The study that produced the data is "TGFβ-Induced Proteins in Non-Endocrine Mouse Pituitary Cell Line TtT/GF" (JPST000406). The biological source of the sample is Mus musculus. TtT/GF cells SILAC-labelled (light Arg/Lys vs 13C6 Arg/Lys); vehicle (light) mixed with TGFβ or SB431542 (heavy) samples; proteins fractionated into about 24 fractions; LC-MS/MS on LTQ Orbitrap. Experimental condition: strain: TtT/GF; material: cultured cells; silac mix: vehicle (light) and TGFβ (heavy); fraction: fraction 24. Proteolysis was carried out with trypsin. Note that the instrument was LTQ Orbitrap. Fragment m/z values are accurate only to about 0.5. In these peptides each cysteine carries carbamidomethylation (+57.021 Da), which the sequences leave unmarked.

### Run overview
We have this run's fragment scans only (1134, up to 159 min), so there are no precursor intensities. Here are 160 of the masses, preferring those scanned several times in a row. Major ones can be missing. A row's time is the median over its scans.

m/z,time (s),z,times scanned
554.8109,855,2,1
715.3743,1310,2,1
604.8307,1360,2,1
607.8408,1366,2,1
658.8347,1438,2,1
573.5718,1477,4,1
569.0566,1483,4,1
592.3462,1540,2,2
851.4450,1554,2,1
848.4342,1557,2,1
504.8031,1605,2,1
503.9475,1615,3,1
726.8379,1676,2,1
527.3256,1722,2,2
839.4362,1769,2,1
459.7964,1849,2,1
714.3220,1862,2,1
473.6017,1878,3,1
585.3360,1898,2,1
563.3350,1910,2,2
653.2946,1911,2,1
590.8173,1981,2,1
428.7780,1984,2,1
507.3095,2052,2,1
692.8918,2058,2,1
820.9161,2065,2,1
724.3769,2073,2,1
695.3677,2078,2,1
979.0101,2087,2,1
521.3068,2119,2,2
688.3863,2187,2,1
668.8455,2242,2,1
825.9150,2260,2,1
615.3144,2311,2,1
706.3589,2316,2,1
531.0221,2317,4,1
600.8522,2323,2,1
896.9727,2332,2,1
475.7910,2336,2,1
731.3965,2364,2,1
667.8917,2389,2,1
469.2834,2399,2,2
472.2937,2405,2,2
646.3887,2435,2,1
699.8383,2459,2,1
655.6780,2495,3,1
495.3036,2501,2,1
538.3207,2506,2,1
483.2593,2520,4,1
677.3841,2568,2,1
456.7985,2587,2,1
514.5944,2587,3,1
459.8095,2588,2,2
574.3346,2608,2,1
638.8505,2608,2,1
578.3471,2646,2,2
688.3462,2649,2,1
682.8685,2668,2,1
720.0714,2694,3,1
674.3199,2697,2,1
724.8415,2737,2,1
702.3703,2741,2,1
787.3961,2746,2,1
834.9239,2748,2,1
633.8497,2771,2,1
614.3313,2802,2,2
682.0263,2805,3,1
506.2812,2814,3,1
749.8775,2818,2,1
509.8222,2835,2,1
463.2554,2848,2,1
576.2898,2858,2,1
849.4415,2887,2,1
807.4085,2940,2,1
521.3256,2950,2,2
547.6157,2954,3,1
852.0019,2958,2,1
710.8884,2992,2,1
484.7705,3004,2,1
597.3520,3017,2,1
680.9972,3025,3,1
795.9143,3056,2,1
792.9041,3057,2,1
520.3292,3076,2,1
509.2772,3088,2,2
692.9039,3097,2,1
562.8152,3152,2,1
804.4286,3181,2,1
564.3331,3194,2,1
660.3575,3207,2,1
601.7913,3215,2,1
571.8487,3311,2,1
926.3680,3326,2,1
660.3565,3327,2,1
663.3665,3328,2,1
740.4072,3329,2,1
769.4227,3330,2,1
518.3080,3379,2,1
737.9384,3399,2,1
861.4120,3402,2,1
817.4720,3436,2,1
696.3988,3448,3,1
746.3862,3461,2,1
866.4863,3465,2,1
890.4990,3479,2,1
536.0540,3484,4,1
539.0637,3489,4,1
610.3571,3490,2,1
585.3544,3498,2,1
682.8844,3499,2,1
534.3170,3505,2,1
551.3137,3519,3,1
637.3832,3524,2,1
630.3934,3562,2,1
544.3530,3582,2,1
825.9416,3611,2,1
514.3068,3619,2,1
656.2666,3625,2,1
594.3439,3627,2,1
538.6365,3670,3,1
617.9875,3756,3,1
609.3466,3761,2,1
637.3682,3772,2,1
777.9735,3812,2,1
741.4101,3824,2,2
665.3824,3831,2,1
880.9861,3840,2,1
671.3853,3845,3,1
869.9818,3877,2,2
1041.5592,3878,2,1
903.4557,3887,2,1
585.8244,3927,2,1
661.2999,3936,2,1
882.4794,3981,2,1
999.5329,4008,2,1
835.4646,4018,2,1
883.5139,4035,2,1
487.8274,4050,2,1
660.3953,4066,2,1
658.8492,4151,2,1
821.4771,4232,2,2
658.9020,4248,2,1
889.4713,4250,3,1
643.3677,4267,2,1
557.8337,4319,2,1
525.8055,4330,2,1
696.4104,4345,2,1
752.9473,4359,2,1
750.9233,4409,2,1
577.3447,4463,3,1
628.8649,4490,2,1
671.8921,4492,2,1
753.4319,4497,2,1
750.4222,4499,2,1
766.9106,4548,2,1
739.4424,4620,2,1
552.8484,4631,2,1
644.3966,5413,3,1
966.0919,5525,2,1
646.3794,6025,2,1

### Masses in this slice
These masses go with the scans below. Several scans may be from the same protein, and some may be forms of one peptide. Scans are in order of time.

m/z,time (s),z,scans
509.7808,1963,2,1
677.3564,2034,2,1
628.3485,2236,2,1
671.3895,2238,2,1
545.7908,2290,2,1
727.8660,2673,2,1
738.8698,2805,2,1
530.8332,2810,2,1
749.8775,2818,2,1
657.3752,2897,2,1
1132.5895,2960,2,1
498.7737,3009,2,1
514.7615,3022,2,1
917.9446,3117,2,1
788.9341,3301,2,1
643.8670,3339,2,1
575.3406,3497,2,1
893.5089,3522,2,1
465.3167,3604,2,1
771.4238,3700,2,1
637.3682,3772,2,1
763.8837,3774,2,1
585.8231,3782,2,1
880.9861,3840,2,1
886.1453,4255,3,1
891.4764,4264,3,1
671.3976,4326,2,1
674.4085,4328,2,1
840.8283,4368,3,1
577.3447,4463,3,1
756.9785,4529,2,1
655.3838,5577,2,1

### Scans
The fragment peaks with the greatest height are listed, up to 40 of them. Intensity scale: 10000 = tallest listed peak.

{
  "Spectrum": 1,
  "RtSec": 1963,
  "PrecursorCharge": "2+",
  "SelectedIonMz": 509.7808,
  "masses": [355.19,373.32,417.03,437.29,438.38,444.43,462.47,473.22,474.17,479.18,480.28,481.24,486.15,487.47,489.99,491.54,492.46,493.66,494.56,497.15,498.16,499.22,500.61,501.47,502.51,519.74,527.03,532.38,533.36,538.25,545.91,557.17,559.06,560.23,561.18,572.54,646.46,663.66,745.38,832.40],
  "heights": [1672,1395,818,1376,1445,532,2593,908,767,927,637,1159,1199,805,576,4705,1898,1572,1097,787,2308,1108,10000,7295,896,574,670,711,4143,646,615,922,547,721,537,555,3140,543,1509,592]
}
Likeliest peptide: WSVLAGHSR[Label:13C(6)] [99%]
Peak assignments:
- 355.19: b3-H2O
- 373.32: b3
- 417.03: y8(2+)
- 444.43: y4-H2O
- 462.47: y4
- 486.15: b4
- 500.61: parent-H2O(2+)
- 533.36: y5
- 646.46: y6
- 745.38: y7
- 832.40: y8

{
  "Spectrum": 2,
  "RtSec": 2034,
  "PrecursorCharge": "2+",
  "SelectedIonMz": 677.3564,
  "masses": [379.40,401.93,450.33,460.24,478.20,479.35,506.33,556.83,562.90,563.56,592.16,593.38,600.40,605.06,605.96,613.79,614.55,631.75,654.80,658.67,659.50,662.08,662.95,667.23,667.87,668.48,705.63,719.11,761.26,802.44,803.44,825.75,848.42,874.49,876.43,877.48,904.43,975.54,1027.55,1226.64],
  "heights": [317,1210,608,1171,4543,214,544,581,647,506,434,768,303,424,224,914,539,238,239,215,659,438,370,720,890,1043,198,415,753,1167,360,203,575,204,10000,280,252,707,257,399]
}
Likeliest peptide: GPSHVPSVSPPMR[Label:13C(6)] [99%]
Peak assignments:
- 450.33: a5
- 460.24: b5-H2O
- 478.20: b5
- 479.35: b5 13C
- 506.33: y4
- 556.83: y10(2+)
- 593.38: y5
- 600.40: y11(2+)
- 668.48: parent-H2O(2+)
- 848.42: b9
- 876.43: y8
- 877.48: y8 13C
- 975.54: y9

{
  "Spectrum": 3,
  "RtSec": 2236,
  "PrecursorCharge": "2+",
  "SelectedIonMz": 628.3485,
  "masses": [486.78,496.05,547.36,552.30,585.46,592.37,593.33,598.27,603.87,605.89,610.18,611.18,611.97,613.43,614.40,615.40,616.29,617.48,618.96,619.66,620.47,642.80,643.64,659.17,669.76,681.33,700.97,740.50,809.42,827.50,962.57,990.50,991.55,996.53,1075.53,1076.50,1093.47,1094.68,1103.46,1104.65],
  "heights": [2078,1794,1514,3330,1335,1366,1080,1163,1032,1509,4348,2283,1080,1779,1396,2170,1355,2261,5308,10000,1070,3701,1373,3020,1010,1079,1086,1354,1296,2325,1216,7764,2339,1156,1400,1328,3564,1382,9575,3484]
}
Likeliest peptide: R[Label:13C(6)]PPGYYSYLK[Label:13C(6)] [99%]
Peak assignments:
- 547.36: y9(2+)
- 552.30: b9(2+)
- 619.66: parent-H2O(2+)
- 740.50: b6
- 809.42: b7-H2O
- 827.50: b7
- 990.50: b8
- 991.55: b8 13C
- 996.53: y8
- 1075.53: y9-H2O or a9
- 1093.47: y9
- 1103.46: b9
- 1104.65: b9 13C

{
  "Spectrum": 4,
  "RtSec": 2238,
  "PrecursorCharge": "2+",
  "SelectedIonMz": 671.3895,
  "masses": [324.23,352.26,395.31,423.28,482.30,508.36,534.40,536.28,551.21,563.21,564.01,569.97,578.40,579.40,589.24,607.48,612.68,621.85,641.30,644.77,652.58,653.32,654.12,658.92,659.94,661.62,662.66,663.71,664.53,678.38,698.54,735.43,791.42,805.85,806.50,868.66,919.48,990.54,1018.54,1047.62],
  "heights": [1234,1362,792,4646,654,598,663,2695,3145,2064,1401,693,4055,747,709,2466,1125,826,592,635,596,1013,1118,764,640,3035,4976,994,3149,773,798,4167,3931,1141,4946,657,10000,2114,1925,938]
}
Likeliest peptide: VSHVLAALQAGNR[Label:13C(6)] [99%]
Peak assignments:
- 324.23: b3
- 352.26: y3
- 395.31: a4
- 423.28: y4 or b4
- 508.36: a5
- 534.40: y5-NH3
- 536.28: b5
- 551.21: y5
- 578.40: y11(2+)
- 589.24: b6-H2O
- 607.48: b6
- 621.85: y12(2+)
- 662.66: parent-H2O(2+)
- 664.53: y6
- 678.38: b7
- 735.43: y7
- 791.42: b8
- 806.50: y8
- 919.48: y9
- 990.54: b10
- 1018.54: y10
- 1047.62: b11

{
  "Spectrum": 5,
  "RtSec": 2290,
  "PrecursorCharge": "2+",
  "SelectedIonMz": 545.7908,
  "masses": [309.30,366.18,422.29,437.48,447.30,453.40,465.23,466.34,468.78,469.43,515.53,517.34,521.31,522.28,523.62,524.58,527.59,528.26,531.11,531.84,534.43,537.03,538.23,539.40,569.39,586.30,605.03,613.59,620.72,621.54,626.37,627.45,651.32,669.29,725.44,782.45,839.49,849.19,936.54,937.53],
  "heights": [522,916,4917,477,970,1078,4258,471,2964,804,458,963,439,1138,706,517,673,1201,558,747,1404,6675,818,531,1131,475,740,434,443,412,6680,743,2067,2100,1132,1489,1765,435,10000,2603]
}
Likeliest peptide: GPPGGVGFPGSR[Label:13C(6)] [99%]
Peak assignments:
- 309.30: b4
- 366.18: b5
- 422.29: y4
- 447.30: b6-H2O
- 465.23: b6
- 466.34: b6 13C
- 468.78: y10(2+)
- 517.34: y11(2+)
- 522.28: b7
- 537.03: parent-H2O(2+)
- 569.39: y5
- 626.37: y6
- 627.45: y6 13C
- 651.32: b8-H2O
- 669.29: b8
- 725.44: y7
- 782.45: y8
- 839.49: y9
- 936.54: y10
- 937.53: y10 13C

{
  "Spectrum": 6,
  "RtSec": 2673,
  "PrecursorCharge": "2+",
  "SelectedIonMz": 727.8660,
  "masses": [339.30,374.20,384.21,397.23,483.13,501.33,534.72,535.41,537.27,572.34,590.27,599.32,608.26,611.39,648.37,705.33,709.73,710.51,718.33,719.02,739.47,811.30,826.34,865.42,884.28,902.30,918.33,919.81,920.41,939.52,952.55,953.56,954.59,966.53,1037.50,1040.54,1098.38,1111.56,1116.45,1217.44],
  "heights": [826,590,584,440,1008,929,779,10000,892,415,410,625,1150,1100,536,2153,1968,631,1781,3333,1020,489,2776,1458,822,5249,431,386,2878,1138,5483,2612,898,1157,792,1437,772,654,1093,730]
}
Likeliest peptide: GSLCATCGLPVTGR[Label:13C(6)] [99%]
Peak assignments:
- 339.30: y3
- 535.41: y5
- 572.34: b6-H2O
- 590.27: b6
- 599.32: y11(2+)
- 648.37: y6
- 705.33: y7
- 719.02: parent-H2O(2+)
- 865.42: y8
- 902.30: b9-H2O
- 920.41: b9
- 966.53: y9
- 1037.50: y10
- 1098.38: b11-H2O
- 1116.45: b11
- 1217.44: b12

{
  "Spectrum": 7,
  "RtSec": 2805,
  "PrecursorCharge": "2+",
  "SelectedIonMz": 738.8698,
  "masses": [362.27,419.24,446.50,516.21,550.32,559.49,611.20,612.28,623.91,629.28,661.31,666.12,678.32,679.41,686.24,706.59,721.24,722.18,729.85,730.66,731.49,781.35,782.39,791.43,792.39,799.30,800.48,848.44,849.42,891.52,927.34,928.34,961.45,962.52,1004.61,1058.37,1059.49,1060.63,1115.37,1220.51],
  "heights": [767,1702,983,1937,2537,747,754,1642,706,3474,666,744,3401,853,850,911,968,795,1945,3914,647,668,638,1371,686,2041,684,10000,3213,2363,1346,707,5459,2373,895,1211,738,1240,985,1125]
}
Likeliest peptide: AGQCVIGLQMGTNK [99%]
Peak assignments:
- 362.27: y3
- 419.24: y4
- 516.21: b5
- 550.32: y5
- 611.20: b6-H2O
- 612.28: b6-NH3
- 629.28: b6
- 661.31: y6-NH3
- 678.32: y6
- 679.41: y6 13C
- 686.24: b7
- 729.85: parent-H2O(2+)
- 730.66: parent-NH3(2+)
- 781.35: b8-H2O
- 791.43: y7
- 792.39: y7 13C
- 799.30: b8
- 800.48: b8 13C
- 848.44: y8
- 849.42: y8 13C
- 927.34: b9
- 928.34: b9 13C
- 961.45: y9
- 962.52: y9 13C
- 1058.37: b10
- 1059.49: b10 13C
- 1060.63: y10
- 1115.37: b11
- 1220.51: y11

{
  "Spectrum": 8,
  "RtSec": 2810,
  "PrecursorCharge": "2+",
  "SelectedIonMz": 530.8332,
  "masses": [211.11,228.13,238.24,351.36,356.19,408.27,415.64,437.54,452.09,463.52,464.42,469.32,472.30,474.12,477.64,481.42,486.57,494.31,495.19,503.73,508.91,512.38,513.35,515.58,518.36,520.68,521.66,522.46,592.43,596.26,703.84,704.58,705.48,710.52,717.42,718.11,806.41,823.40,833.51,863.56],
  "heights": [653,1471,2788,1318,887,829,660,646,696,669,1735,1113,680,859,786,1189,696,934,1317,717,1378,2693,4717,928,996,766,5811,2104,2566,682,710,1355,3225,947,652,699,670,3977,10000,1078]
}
Likeliest peptide: VQQIQLLGR[Label:13C(6)] [99%]
Peak assignments:
- 211.11: b2-NH3
- 228.13: b2
- 238.24: y2
- 351.36: y3
- 356.19: b3
- 464.42: y4
- 469.32: b4
- 481.42: y8(2+)
- 521.66: parent-H2O(2+)
- 592.43: y5
- 705.48: y6
- 710.52: b6
- 806.41: b7-NH3
- 823.40: b7
- 833.51: y7
- 863.56: b8-NH3

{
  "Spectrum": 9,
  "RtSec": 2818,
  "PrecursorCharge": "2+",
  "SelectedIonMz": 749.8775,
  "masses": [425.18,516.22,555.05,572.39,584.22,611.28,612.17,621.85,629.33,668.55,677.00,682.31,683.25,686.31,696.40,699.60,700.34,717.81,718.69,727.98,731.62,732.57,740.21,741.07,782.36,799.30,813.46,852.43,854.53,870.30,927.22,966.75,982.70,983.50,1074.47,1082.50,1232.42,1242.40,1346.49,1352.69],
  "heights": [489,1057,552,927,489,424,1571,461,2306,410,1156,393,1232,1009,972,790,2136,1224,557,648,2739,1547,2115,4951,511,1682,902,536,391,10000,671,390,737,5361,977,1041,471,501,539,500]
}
Compared with scan 7, this peptide measures about 22.02 Da heavier. The peaks in common include that scan's b5, b6, b7 and b8. Moved by the same mass: that scan's y5 to 572.39, y6 to 700.34, y7 to 813.46, y8 to 870.30, y9 to 983.50.
Likeliest peptide: AGQCVIGLQM[Oxidation]GTNK[Label:13C(6)] [99%]
Peak assignments:
- 425.18: y4
- 516.22: b5
- 572.39: y5
- 611.28: b6-H2O
- 612.17: b6-NH3
- 621.85: y11(2+)
- 629.33: b6
- 677.00: y12-H2O(2+)
- 682.31: y6-H2O
- 683.25: y6-NH3
- 686.31: b7
- 700.34: y6
- 741.07: parent-H2O(2+)
- 782.36: b8-NH3
- 799.30: b8
- 813.46: y7
- 852.43: y8-H2O
- 870.30: y8
- 983.50: y9
- 1074.47: b10
- 1082.50: y10
- 1232.42: b12
- 1346.49: b13
- 1352.69: y12-H2O

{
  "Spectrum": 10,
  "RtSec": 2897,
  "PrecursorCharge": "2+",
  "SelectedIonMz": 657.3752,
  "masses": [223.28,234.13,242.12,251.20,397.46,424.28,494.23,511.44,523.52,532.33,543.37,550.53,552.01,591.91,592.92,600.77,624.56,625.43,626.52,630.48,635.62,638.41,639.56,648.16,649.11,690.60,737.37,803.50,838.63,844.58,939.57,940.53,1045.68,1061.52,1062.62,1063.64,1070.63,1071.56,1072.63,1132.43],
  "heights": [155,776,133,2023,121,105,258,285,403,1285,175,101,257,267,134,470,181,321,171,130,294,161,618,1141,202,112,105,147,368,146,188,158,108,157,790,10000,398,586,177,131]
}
Likeliest peptide: IHPQTIISGWR[Label:13C(6)] [99%]
Peak assignments:
- 251.20: b2
- 494.23: y4-NH3
- 511.44: y4
- 523.52: y9-H2O(2+)
- 532.33: y9(2+)
- 591.91: y10-H2O(2+)
- 648.16: parent-H2O(2+)
- 838.63: y7
- 1063.64: y9

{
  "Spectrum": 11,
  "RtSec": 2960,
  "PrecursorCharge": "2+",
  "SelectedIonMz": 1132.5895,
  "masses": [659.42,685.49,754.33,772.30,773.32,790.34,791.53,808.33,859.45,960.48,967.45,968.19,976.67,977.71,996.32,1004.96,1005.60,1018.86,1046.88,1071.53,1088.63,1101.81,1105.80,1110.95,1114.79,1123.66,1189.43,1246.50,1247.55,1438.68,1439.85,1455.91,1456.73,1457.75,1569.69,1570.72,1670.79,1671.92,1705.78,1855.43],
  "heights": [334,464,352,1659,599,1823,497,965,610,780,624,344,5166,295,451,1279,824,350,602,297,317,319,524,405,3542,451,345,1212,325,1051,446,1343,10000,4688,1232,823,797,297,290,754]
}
Likeliest peptide: GPTGPPSTLPLGTQTSSGSSTLSK[Label:13C(6)] [99%]
Peak assignments:
- 685.49: y7
- 754.33: y8-H2O
- 772.30: y8
- 773.32: y8 13C
- 790.34: b9-H2O
- 791.53: b9-H2O 13C
- 808.33: b9
- 859.45: y9
- 960.48: y10
- 967.45: y20-H2O(2+)
- 976.67: y20(2+)
- 1004.96: y21(2+)
- 1071.53: y11-NH3
- 1088.63: y11
- 1123.66: parent-H2O(2+)
- 1189.43: y12
- 1246.50: y13
- 1247.55: y13 13C
- 1438.68: y15-H2O
- 1439.85: y15-H2O 13C
- 1456.73: y15
- 1457.75: y15 13C
- 1569.69: y16
- 1570.72: y16 13C
- 1670.79: y17
- 1671.92: y17 13C
- 1705.78: b19-H2O

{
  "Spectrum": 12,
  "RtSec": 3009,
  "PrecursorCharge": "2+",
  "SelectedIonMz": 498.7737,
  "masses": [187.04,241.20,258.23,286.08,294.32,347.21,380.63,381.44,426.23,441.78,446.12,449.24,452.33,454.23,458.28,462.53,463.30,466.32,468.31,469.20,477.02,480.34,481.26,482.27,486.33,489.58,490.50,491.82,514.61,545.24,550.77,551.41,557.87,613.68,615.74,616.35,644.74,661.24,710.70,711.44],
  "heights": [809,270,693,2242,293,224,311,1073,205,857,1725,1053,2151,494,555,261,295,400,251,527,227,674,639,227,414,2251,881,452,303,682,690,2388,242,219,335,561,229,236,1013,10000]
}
Likeliest peptide: VWCVASLR[Label:13C(6)] [99%]
Peak assignments:
- 258.23: a2
- 286.08: b2
- 294.32: y2
- 381.44: y3
- 446.12: b3
- 449.24: y7(2+)
- 452.33: y4
- 489.58: parent-H2O(2+)
- 545.24: b4
- 551.41: y5
- 616.35: b5
- 711.44: y6

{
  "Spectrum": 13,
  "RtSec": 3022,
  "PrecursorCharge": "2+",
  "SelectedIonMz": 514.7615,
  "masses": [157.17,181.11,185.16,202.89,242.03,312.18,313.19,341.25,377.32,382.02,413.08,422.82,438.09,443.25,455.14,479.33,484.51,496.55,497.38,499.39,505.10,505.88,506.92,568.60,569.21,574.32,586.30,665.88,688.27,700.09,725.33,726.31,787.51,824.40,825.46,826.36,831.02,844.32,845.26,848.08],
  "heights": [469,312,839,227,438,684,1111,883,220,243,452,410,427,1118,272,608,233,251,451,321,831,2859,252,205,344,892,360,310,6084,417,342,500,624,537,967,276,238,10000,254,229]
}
Likeliest peptide: ALGVNMMMR[Label:13C(6)] [99%]
Peak assignments:
- 157.17: a2
- 181.11: y1
- 185.16: b2
- 242.03: b3
- 312.18: y2
- 313.19: a4
- 341.25: b4
- 422.82: y7(2+)
- 443.25: y3
- 455.14: b5
- 479.33: y8(2+)
- 505.88: parent-H2O(2+)
- 569.21: b6-NH3
- 574.32: y4
- 586.30: b6
- 688.27: y5
- 787.51: y6
- 844.32: y7
- 845.26: y7 13C

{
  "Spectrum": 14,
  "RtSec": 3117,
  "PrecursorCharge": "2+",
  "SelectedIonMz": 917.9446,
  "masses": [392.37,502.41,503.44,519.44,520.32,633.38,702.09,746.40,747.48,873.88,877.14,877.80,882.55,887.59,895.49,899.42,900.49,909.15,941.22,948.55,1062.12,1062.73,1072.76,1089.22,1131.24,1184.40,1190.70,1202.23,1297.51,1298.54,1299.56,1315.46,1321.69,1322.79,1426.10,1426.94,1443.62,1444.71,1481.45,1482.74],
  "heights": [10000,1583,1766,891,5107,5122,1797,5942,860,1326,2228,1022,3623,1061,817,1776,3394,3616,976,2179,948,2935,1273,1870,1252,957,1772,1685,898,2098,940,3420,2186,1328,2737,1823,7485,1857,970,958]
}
Likeliest peptide: APGGACMQNAMLLQPNR[Label:13C(6)] [99%]
Peak assignments:
- 392.37: y3
- 502.41: y4-H2O
- 520.32: y4
- 633.38: y5
- 746.40: y6
- 747.48: y6 13C
- 882.55: y16(2+)
- 887.59: b9
- 909.15: parent-H2O(2+)
- 941.22: b10-NH3
- 948.55: y8
- 1062.73: y9
- 1089.22: b11
- 1184.40: b12-H2O
- 1190.70: y10
- 1297.51: b13-H2O
- 1298.54: b13-NH3
- 1299.56: b13-NH3 13C
- 1315.46: b13
- 1321.69: y11
- 1322.79: y11 13C
- 1443.62: b14
- 1444.71: b14 13C

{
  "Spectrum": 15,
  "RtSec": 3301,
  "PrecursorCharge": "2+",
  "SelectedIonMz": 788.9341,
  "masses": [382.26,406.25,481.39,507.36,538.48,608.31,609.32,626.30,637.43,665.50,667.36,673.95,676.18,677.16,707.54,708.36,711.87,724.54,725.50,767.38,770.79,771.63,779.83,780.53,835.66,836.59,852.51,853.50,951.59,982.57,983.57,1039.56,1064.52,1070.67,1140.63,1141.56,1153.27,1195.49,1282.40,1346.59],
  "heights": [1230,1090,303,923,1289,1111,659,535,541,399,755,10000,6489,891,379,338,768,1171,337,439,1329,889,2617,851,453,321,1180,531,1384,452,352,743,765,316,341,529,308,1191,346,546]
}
Likeliest peptide: VMPNAIVQSVGVSGGR[Label:13C(6)] [99%]
Peak assignments:
- 382.26: y4
- 481.39: y5
- 538.48: y6
- 608.31: b6-H2O
- 626.30: b6
- 637.43: y7
- 673.95: y14(2+)
- 724.54: y8
- 779.83: parent-H2O(2+)
- 852.51: y9
- 951.59: y10
- 1039.56: b10
- 1064.52: y11
- 1195.49: b12

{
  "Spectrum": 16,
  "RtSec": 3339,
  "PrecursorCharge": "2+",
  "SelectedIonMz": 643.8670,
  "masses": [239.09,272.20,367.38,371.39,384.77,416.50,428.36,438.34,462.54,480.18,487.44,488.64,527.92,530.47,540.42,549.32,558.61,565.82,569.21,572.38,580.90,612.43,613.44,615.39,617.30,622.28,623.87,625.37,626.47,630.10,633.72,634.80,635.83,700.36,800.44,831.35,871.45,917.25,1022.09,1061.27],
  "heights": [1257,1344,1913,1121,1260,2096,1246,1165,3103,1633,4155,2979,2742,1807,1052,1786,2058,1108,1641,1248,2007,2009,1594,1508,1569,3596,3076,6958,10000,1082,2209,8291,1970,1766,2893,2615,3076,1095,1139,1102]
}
Likeliest peptide: unidentified

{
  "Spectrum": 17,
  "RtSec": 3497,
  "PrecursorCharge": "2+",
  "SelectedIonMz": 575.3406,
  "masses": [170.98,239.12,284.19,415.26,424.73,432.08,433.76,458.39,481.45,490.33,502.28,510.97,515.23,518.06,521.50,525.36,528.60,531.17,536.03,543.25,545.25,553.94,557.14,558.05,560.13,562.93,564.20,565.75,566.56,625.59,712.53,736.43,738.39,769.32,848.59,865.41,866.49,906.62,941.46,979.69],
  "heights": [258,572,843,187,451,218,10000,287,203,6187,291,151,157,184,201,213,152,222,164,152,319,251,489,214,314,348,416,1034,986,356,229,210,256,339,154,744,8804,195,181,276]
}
Likeliest peptide: AVLPGSPIFSR[Label:13C(6)] [99%]
Peak assignments:
- 170.98: b2
- 284.19: b3
- 415.26: y3
- 433.76: y8(2+)
- 490.33: y9(2+)
- 525.36: b6
- 712.53: y6
- 769.32: y7
- 866.49: y8
- 979.69: y9

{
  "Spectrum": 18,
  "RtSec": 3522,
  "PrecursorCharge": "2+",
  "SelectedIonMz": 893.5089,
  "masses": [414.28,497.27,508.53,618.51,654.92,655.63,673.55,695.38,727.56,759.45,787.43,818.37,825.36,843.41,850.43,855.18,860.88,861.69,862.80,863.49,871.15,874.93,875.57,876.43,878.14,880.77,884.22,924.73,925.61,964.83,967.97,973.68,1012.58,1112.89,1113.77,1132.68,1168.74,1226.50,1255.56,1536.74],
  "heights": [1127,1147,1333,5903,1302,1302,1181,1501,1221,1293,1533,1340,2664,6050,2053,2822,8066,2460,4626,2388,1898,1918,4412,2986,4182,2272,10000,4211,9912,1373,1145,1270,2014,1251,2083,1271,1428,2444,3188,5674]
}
Likeliest peptide: ALSSGGSITSPPLSPALPK[Label:13C(6)] [90%]
Peak assignments:
- 618.51: y6
- 673.55: b8
- 843.41: b10-H2O
- 884.22: parent-H2O(2+)
- 925.61: y9
- 1012.58: y10
- 1113.77: y11
- 1168.74: b13
- 1226.50: y12
- 1255.56: b14
- 1536.74: b17

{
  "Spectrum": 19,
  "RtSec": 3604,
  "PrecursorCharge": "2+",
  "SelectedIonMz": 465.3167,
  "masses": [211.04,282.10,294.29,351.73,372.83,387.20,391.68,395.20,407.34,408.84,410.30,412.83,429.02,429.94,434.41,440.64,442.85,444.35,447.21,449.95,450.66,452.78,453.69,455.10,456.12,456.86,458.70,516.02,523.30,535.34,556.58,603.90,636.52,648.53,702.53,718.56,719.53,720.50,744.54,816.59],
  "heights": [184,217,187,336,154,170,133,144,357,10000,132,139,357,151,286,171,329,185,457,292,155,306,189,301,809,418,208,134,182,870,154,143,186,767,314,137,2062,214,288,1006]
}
Likeliest peptide: IPALQILR[Label:13C(6)] [99%]
Peak assignments:
- 282.10: b3
- 294.29: y2
- 407.34: y3
- 408.84: y7(2+)
- 456.12: parent-H2O(2+)
- 535.34: y4
- 648.53: y5
- 702.53: y6-NH3
- 719.53: y6
- 720.50: y6 13C
- 816.59: y7

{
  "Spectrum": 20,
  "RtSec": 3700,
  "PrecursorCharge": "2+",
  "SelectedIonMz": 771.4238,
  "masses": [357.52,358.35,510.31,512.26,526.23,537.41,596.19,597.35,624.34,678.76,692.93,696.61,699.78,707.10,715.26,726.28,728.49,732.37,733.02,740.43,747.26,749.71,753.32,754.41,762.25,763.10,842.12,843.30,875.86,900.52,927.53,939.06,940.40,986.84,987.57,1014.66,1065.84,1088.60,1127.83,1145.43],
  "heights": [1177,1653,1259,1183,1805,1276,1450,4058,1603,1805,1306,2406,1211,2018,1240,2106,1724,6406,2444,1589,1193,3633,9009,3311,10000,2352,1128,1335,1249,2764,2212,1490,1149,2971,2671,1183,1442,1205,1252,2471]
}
Likeliest peptide: LGLLGTSGFVSSNQR[Label:13C(6)] [99%]
Peak assignments:
- 510.31: y4
- 537.41: b6-H2O
- 597.35: y5
- 624.34: b7-H2O
- 762.25: parent-H2O(2+)
- 900.52: y8
- 927.53: b10-H2O
- 987.57: y9
- 1014.66: b11-H2O
- 1088.60: y10

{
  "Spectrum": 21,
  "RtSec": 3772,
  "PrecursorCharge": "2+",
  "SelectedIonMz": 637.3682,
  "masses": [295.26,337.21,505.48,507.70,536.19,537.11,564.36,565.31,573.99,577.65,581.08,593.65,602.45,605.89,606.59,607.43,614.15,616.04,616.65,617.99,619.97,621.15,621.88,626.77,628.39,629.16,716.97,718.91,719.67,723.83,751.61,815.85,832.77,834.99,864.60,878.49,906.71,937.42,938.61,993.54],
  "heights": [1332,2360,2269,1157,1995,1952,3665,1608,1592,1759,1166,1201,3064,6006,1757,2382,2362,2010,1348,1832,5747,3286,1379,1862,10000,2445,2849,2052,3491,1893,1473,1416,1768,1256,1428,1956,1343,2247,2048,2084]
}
Likeliest peptide: no confident match

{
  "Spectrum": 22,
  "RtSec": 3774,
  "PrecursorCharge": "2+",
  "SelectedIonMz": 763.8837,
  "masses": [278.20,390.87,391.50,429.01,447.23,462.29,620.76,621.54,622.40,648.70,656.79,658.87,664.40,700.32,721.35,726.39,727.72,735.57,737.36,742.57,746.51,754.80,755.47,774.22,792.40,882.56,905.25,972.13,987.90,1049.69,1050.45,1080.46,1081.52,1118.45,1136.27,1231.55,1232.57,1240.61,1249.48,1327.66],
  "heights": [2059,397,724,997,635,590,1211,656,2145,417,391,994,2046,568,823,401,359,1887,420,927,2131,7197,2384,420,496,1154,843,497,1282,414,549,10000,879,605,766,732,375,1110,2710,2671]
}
Likeliest peptide: AQSCPTFLCALPR[Label:13C(6)] [99%]
Peak assignments:
- 278.20: y2
- 391.50: y3
- 429.01: b4-H2O
- 447.23: b4
- 462.29: y4
- 620.76: y10(2+)
- 622.40: y5
- 664.40: y11(2+)
- 735.57: y6
- 754.80: parent-H2O(2+)
- 774.22: b7-H2O
- 792.40: b7
- 882.56: y7
- 905.25: b8
- 1080.46: y9
- 1081.52: y9 13C
- 1118.45: b10-H2O
- 1136.27: b10
- 1231.55: b11-H2O
- 1240.61: y10
- 1249.48: b11
- 1327.66: y11

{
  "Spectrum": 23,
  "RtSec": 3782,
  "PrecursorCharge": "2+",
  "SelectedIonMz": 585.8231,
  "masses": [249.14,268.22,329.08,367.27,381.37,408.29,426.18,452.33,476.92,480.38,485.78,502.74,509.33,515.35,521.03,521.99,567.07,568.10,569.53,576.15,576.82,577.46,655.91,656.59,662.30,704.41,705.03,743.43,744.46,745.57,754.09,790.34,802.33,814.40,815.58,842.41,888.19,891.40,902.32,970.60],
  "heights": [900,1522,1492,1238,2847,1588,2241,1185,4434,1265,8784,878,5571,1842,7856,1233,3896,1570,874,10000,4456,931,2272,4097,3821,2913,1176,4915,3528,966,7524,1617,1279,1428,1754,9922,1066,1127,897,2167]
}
Likeliest peptide: SLQWFGATVR[Label:13C(6)] [99%]
Peak assignments:
- 329.08: b3
- 381.37: y3
- 452.33: y4
- 485.78: y8(2+)
- 509.33: y5
- 515.35: b4
- 576.82: parent-H2O(2+)
- 656.59: y6
- 662.30: b5
- 790.34: b7
- 842.41: y7
- 891.40: b8
- 970.60: y8

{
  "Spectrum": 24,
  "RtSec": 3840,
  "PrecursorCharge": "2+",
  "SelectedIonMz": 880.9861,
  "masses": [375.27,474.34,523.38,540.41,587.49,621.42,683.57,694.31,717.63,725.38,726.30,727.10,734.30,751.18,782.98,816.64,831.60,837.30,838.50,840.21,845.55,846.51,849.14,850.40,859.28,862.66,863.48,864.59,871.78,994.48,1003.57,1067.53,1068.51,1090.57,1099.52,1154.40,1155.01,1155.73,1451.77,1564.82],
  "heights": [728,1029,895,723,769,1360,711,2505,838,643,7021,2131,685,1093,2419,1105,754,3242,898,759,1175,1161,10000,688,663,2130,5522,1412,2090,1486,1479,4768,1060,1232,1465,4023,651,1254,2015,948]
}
Likeliest peptide: VPLPSLSPTM[Oxidation]QAGTIAR[Label:13C(6)] [80%]; alternatively other [20%]
Peak assignments:
- 523.38: y5
- 694.31: b7
- 726.30: y14(2+)
- 782.98: y15(2+)
- 831.60: y16(2+)
- 871.78: parent-H2O(2+)
- 1067.53: y10
- 1068.51: y10 13C
- 1154.40: y11
- 1451.77: y14
- 1564.82: y15

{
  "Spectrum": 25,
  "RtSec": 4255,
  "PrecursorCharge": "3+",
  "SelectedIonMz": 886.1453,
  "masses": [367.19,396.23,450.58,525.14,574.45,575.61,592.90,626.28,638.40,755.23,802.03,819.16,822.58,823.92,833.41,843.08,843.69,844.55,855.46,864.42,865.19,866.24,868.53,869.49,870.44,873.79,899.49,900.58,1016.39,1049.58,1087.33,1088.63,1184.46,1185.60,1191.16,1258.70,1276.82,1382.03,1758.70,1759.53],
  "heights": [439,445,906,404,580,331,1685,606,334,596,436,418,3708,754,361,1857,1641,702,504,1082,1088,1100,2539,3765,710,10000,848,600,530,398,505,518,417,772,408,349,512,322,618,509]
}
Likeliest peptide: AVQGGAAAPVVGAVQPVPGMPPMPQAPR[Label:13C(6)] [90%]
Peak assignments:
- 396.23: b5-NH3
- 450.58: y8(2+)
- 574.45: y5
- 592.90: y11(2+)
- 626.28: b8
- 755.23: y14(2+)
- 822.58: b10
- 868.53: y17(2+)
- 899.49: y8
- 900.58: y8 13C
- 1016.39: y20(2+)
- 1049.58: b13
- 1087.33: y22(2+)
- 1258.70: b15-H2O
- 1276.82: b15

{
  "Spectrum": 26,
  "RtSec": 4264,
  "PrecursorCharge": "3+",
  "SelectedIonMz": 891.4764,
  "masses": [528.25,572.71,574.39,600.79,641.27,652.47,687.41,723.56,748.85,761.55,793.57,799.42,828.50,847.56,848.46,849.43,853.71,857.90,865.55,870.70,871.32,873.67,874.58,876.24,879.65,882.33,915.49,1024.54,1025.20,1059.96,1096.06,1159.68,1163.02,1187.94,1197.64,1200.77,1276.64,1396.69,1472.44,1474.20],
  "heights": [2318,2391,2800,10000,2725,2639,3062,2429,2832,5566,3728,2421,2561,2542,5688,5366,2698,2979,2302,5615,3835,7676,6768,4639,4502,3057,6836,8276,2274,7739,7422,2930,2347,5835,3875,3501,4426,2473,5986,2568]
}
Relative to scan 25, the neutral mass is about 15.99 Da heavier. Recurring here: that scan's b15 and y5. Shifted by that mass, divided by the ion's charge: scan 25's y8 to 915.49, y11(2+) to 600.79, y17(2+) to 876.24, y20(2+) to 1024.54.
Likeliest peptide: AVQGGAAAPVVGAVQPVPGMPPM[Oxidation]PQAPR[Label:13C(6)] [85%]; alternatively other [15%]
Peak assignments:
- 574.39: y5
- 600.79: y11(2+)
- 687.41: b16(2+)
- 723.56: b9
- 870.70: b20-H2O(2+)
- 876.24: y17(2+)
- 879.65: b20(2+)
- 915.49: y8
- 1024.54: y20(2+)
- 1059.96: y21(2+)
- 1163.02: b25(2+)
- 1187.94: y25(2+)
- 1200.77: y11
- 1276.64: b15
- 1396.69: y13

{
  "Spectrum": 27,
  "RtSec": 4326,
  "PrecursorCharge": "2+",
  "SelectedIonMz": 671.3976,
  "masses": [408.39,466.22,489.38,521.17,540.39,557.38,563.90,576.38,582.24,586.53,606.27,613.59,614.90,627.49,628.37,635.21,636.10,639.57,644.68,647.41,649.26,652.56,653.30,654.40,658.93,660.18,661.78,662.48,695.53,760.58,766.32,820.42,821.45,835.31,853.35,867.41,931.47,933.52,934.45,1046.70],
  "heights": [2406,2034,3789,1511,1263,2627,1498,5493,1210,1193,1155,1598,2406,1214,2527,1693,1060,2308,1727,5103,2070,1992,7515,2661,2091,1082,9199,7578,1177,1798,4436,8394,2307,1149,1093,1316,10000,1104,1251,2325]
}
Likeliest peptide: VAVLQALASTVNR [90%]
Peak assignments:
- 489.38: y4
- 576.38: y5
- 586.53: y11(2+)
- 647.41: y6
- 662.48: parent-H2O(2+)
- 695.53: b7
- 760.58: y7

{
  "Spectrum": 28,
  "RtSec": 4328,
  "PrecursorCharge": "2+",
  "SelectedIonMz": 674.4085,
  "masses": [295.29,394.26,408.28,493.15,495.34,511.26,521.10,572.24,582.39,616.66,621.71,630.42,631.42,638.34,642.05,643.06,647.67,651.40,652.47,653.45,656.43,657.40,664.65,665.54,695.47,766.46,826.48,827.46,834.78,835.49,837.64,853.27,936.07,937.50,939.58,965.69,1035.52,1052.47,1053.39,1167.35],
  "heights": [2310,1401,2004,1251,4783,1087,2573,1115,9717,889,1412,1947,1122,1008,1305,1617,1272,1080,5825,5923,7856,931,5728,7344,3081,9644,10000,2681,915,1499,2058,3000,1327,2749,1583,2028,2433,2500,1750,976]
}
Relative to scan 27, this peptide measures about 6.02 Da heavier. Recurring here: scan 27's b7. Moved by the same mass: scan 27's y4 to 495.34, y6 to 653.45, y7 to 766.46.
Likeliest peptide: VAVLQALASTVNR[Label:13C(6)] [99%]
Peak assignments:
- 295.29: y2
- 394.26: y3
- 493.15: b5-H2O
- 495.34: y4
- 511.26: b5
- 582.39: y5 or b6
- 653.45: y6
- 665.54: parent-H2O(2+)
- 695.47: b7
- 766.46: y7
- 835.49: b9-H2O
- 837.64: y8
- 937.50: b10-NH3
- 965.69: y9
- 1035.52: b11-H2O

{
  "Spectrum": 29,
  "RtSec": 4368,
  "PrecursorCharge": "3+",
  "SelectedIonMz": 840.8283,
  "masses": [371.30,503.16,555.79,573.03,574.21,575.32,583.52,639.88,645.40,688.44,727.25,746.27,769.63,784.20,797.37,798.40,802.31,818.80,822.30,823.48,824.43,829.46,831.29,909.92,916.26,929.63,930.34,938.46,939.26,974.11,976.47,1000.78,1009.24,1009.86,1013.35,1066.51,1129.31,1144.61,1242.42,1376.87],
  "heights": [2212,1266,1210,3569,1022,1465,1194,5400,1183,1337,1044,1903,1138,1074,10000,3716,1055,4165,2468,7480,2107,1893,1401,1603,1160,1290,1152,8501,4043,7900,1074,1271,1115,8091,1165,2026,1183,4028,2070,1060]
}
Likeliest peptide: SAACLAAGNTLVLK[Label:13C(6)]PAQVTPLTALK[Label:13C(6)] [90%]
Peak assignments:
- 503.16: b5
- 573.03: y11(2+)
- 639.88: y12(2+)
- 645.40: b7
- 746.27: y14(2+)
- 802.31: y15(2+)
- 909.92: y17(2+)
- 929.63: y18-H2O(2+)
- 938.46: y18(2+)
- 974.11: y19(2+)
- 976.47: y9
- 1000.78: y20-H2O(2+)
- 1009.86: y20(2+)
- 1013.35: b11-NH3
- 1066.51: y21(2+)
- 1129.31: b12
- 1144.61: y11
- 1242.42: b13
- 1376.87: b14

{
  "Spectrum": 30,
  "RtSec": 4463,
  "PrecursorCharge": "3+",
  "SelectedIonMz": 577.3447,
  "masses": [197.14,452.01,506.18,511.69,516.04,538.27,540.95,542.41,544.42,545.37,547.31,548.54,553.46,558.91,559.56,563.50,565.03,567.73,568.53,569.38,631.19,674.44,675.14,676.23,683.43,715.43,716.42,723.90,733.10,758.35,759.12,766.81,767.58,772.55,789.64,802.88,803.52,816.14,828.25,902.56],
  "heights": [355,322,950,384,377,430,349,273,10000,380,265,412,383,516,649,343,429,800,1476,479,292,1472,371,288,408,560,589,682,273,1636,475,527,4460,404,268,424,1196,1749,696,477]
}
Likeliest peptide: VPSVSSSALVSSLHLLK[Label:13C(6)] [99%]
Peak assignments:
- 197.14: b2
- 452.01: y8(2+)
- 674.44: y13(2+)
- 716.42: y6
- 733.10: b15(2+)
- 758.35: y15-H2O(2+)
- 767.58: y15(2+)
- 789.64: b16(2+)
- 803.52: y7
- 816.14: y16(2+)
- 902.56: y8

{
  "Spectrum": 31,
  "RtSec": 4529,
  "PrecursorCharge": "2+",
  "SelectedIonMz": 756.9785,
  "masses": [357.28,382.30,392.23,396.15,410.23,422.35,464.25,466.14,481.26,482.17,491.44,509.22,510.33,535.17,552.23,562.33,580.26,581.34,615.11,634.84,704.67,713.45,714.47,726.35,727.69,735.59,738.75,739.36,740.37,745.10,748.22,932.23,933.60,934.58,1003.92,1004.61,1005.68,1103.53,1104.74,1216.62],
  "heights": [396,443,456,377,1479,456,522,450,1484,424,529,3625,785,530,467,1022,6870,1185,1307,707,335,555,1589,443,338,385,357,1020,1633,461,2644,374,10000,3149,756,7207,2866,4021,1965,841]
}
Likeliest peptide: GPAALVAPASVITIVK[Label:13C(6)] [90%]
Peak assignments:
- 382.30: a5
- 392.23: b5-H2O
- 410.23: b5
- 466.14: y4
- 481.26: a6
- 509.22: b6
- 510.33: b6 13C
- 562.33: b7-H2O or y5-NH3
- 580.26: b7
- 581.34: b7 13C
- 933.60: y9
- 934.58: y9 13C
- 1004.61: y10
- 1005.68: y10 13C
- 1103.53: y11
- 1216.62: y12

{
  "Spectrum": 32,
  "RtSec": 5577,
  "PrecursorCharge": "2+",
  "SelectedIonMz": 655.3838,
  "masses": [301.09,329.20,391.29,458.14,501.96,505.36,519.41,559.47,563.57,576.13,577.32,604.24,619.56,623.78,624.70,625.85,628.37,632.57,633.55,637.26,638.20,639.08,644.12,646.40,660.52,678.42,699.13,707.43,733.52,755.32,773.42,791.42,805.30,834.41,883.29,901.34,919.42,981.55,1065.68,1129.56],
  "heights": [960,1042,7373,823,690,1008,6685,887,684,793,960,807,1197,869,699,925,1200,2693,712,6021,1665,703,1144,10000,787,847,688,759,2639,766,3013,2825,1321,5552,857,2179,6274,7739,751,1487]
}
Likeliest peptide: ATGVFTTLQPLR[Label:13C(6)] [99%]
Peak assignments:
- 301.09: a4
- 329.20: b4
- 391.29: y3
- 458.14: b5-H2O
- 519.41: y4
- 559.47: b6-H2O
- 577.32: b6
- 632.57: y5
- 633.55: y5 13C
- 646.40: parent-H2O(2+)
- 660.52: b7-H2O
- 678.42: b7
- 733.52: y6
- 773.42: b8-H2O
- 791.42: b8
- 834.41: y7
- 919.42: b9
- 981.55: y8
- 1129.56: b11

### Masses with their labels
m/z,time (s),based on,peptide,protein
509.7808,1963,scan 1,WSVLAGHSR[Label:13C(6)],Tln1
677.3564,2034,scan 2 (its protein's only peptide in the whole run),GPSHVPSVSPPMR[Label:13C(6)],Hspg2 (rests on one peptide)
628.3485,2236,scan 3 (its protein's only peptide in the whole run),R[Label:13C(6)]PPGYYSYLK[Label:13C(6)],Usp10 (rests on one peptide)
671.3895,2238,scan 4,VSHVLAALQAGNR[Label:13C(6)],Tln1
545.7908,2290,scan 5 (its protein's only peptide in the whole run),GPPGGVGFPGSR[Label:13C(6)],Col4a1 (rests on one peptide)
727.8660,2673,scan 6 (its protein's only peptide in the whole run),GSLCATCGLPVTGR[Label:13C(6)],Tgfb1i1 (rests on one peptide)
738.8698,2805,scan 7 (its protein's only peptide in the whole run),AGQCVIGLQMGTNK,Cnn2 (rests on one peptide)
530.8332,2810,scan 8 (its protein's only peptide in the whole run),VQQIQLLGR[Label:13C(6)],Gopc (rests on one peptide)
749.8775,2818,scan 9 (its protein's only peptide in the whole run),AGQCVIGLQM[Oxidation]GTNK[Label:13C(6)],Cnn2 (rests on one peptide)
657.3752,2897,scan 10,IHPQTIISGWR[Label:13C(6)],Cct2
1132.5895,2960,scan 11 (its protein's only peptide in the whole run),GPTGPPSTLPLGTQTSSGSSTLSK[Label:13C(6)],Asap1 (rests on one peptide)
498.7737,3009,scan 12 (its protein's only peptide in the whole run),VWCVASLR[Label:13C(6)],Copb2 (rests on one peptide)
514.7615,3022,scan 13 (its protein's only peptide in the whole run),ALGVNMMMR[Label:13C(6)],Crabp2 (rests on one peptide)
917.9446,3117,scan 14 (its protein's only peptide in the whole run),APGGACMQNAMLLQPNR[Label:13C(6)],Adprh (rests on one peptide)
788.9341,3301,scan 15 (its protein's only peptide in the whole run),VMPNAIVQSVGVSGGR[Label:13C(6)],Aifm1 (rests on one peptide)
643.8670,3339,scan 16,unassigned,-
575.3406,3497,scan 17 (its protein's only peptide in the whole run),AVLPGSPIFSR[Label:13C(6)],Ppp1r13l (rests on one peptide)
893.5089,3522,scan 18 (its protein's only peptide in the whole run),ALSSGGSITSPPLSPALPK[Label:13C(6)],Gigyf2 (rests on one peptide)
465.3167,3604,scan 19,IPALQILR[Label:13C(6)],Ptcd3
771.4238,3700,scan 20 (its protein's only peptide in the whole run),LGLLGTSGFVSSNQR[Label:13C(6)],Samd4a (rests on one peptide)
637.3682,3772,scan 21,unassigned,-
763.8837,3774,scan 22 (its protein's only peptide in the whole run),AQSCPTFLCALPR[Label:13C(6)],Atpaf1 (rests on one peptide)
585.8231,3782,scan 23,SLQWFGATVR[Label:13C(6)],Itga5
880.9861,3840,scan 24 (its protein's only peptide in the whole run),VPLPSLSPTM[Oxidation]QAGTIAR[Label:13C(6)] (uncertain),"Dlat, if the peptide is right (rests on one peptide)"
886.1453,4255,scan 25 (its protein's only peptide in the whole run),AVQGGAAAPVVGAVQPVPGMPPMPQAPR[Label:13C(6)],Snrpa (rests on one peptide)
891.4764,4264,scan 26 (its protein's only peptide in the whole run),AVQGGAAAPVVGAVQPVPGMPPM[Oxidation]PQAPR[Label:13C(6)],Snrpa (rests on one peptide)
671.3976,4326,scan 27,VAVLQALASTVNR,Ptcd3
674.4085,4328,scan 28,VAVLQALASTVNR[Label:13C(6)],Ptcd3
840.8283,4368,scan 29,SAACLAAGNTLVLK[Label:13C(6)]PAQVTPLTALK[Label:13C(6)],Aldh1l2
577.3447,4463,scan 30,VPSVSSSALVSSLHLLK[Label:13C(6)],Copg1
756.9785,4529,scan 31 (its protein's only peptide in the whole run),GPAALVAPASVITIVK[Label:13C(6)],Maff (rests on one peptide)
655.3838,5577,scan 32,ATGVFTTLQPLR[Label:13C(6)],Fn1

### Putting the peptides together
- Scans 1 and 4: 2 peptides of Talin-1 (Tln1, P26039). These scans cover residues 1630-1638 and 1961-1973 of its 2541 residues.
- Scans 19, 27 and 28: 2 peptides of Small ribosomal subunit protein mS39 (Ptcd3, Q14C51). These scans cover residues 69-81 and 350-357 of its 685 residues.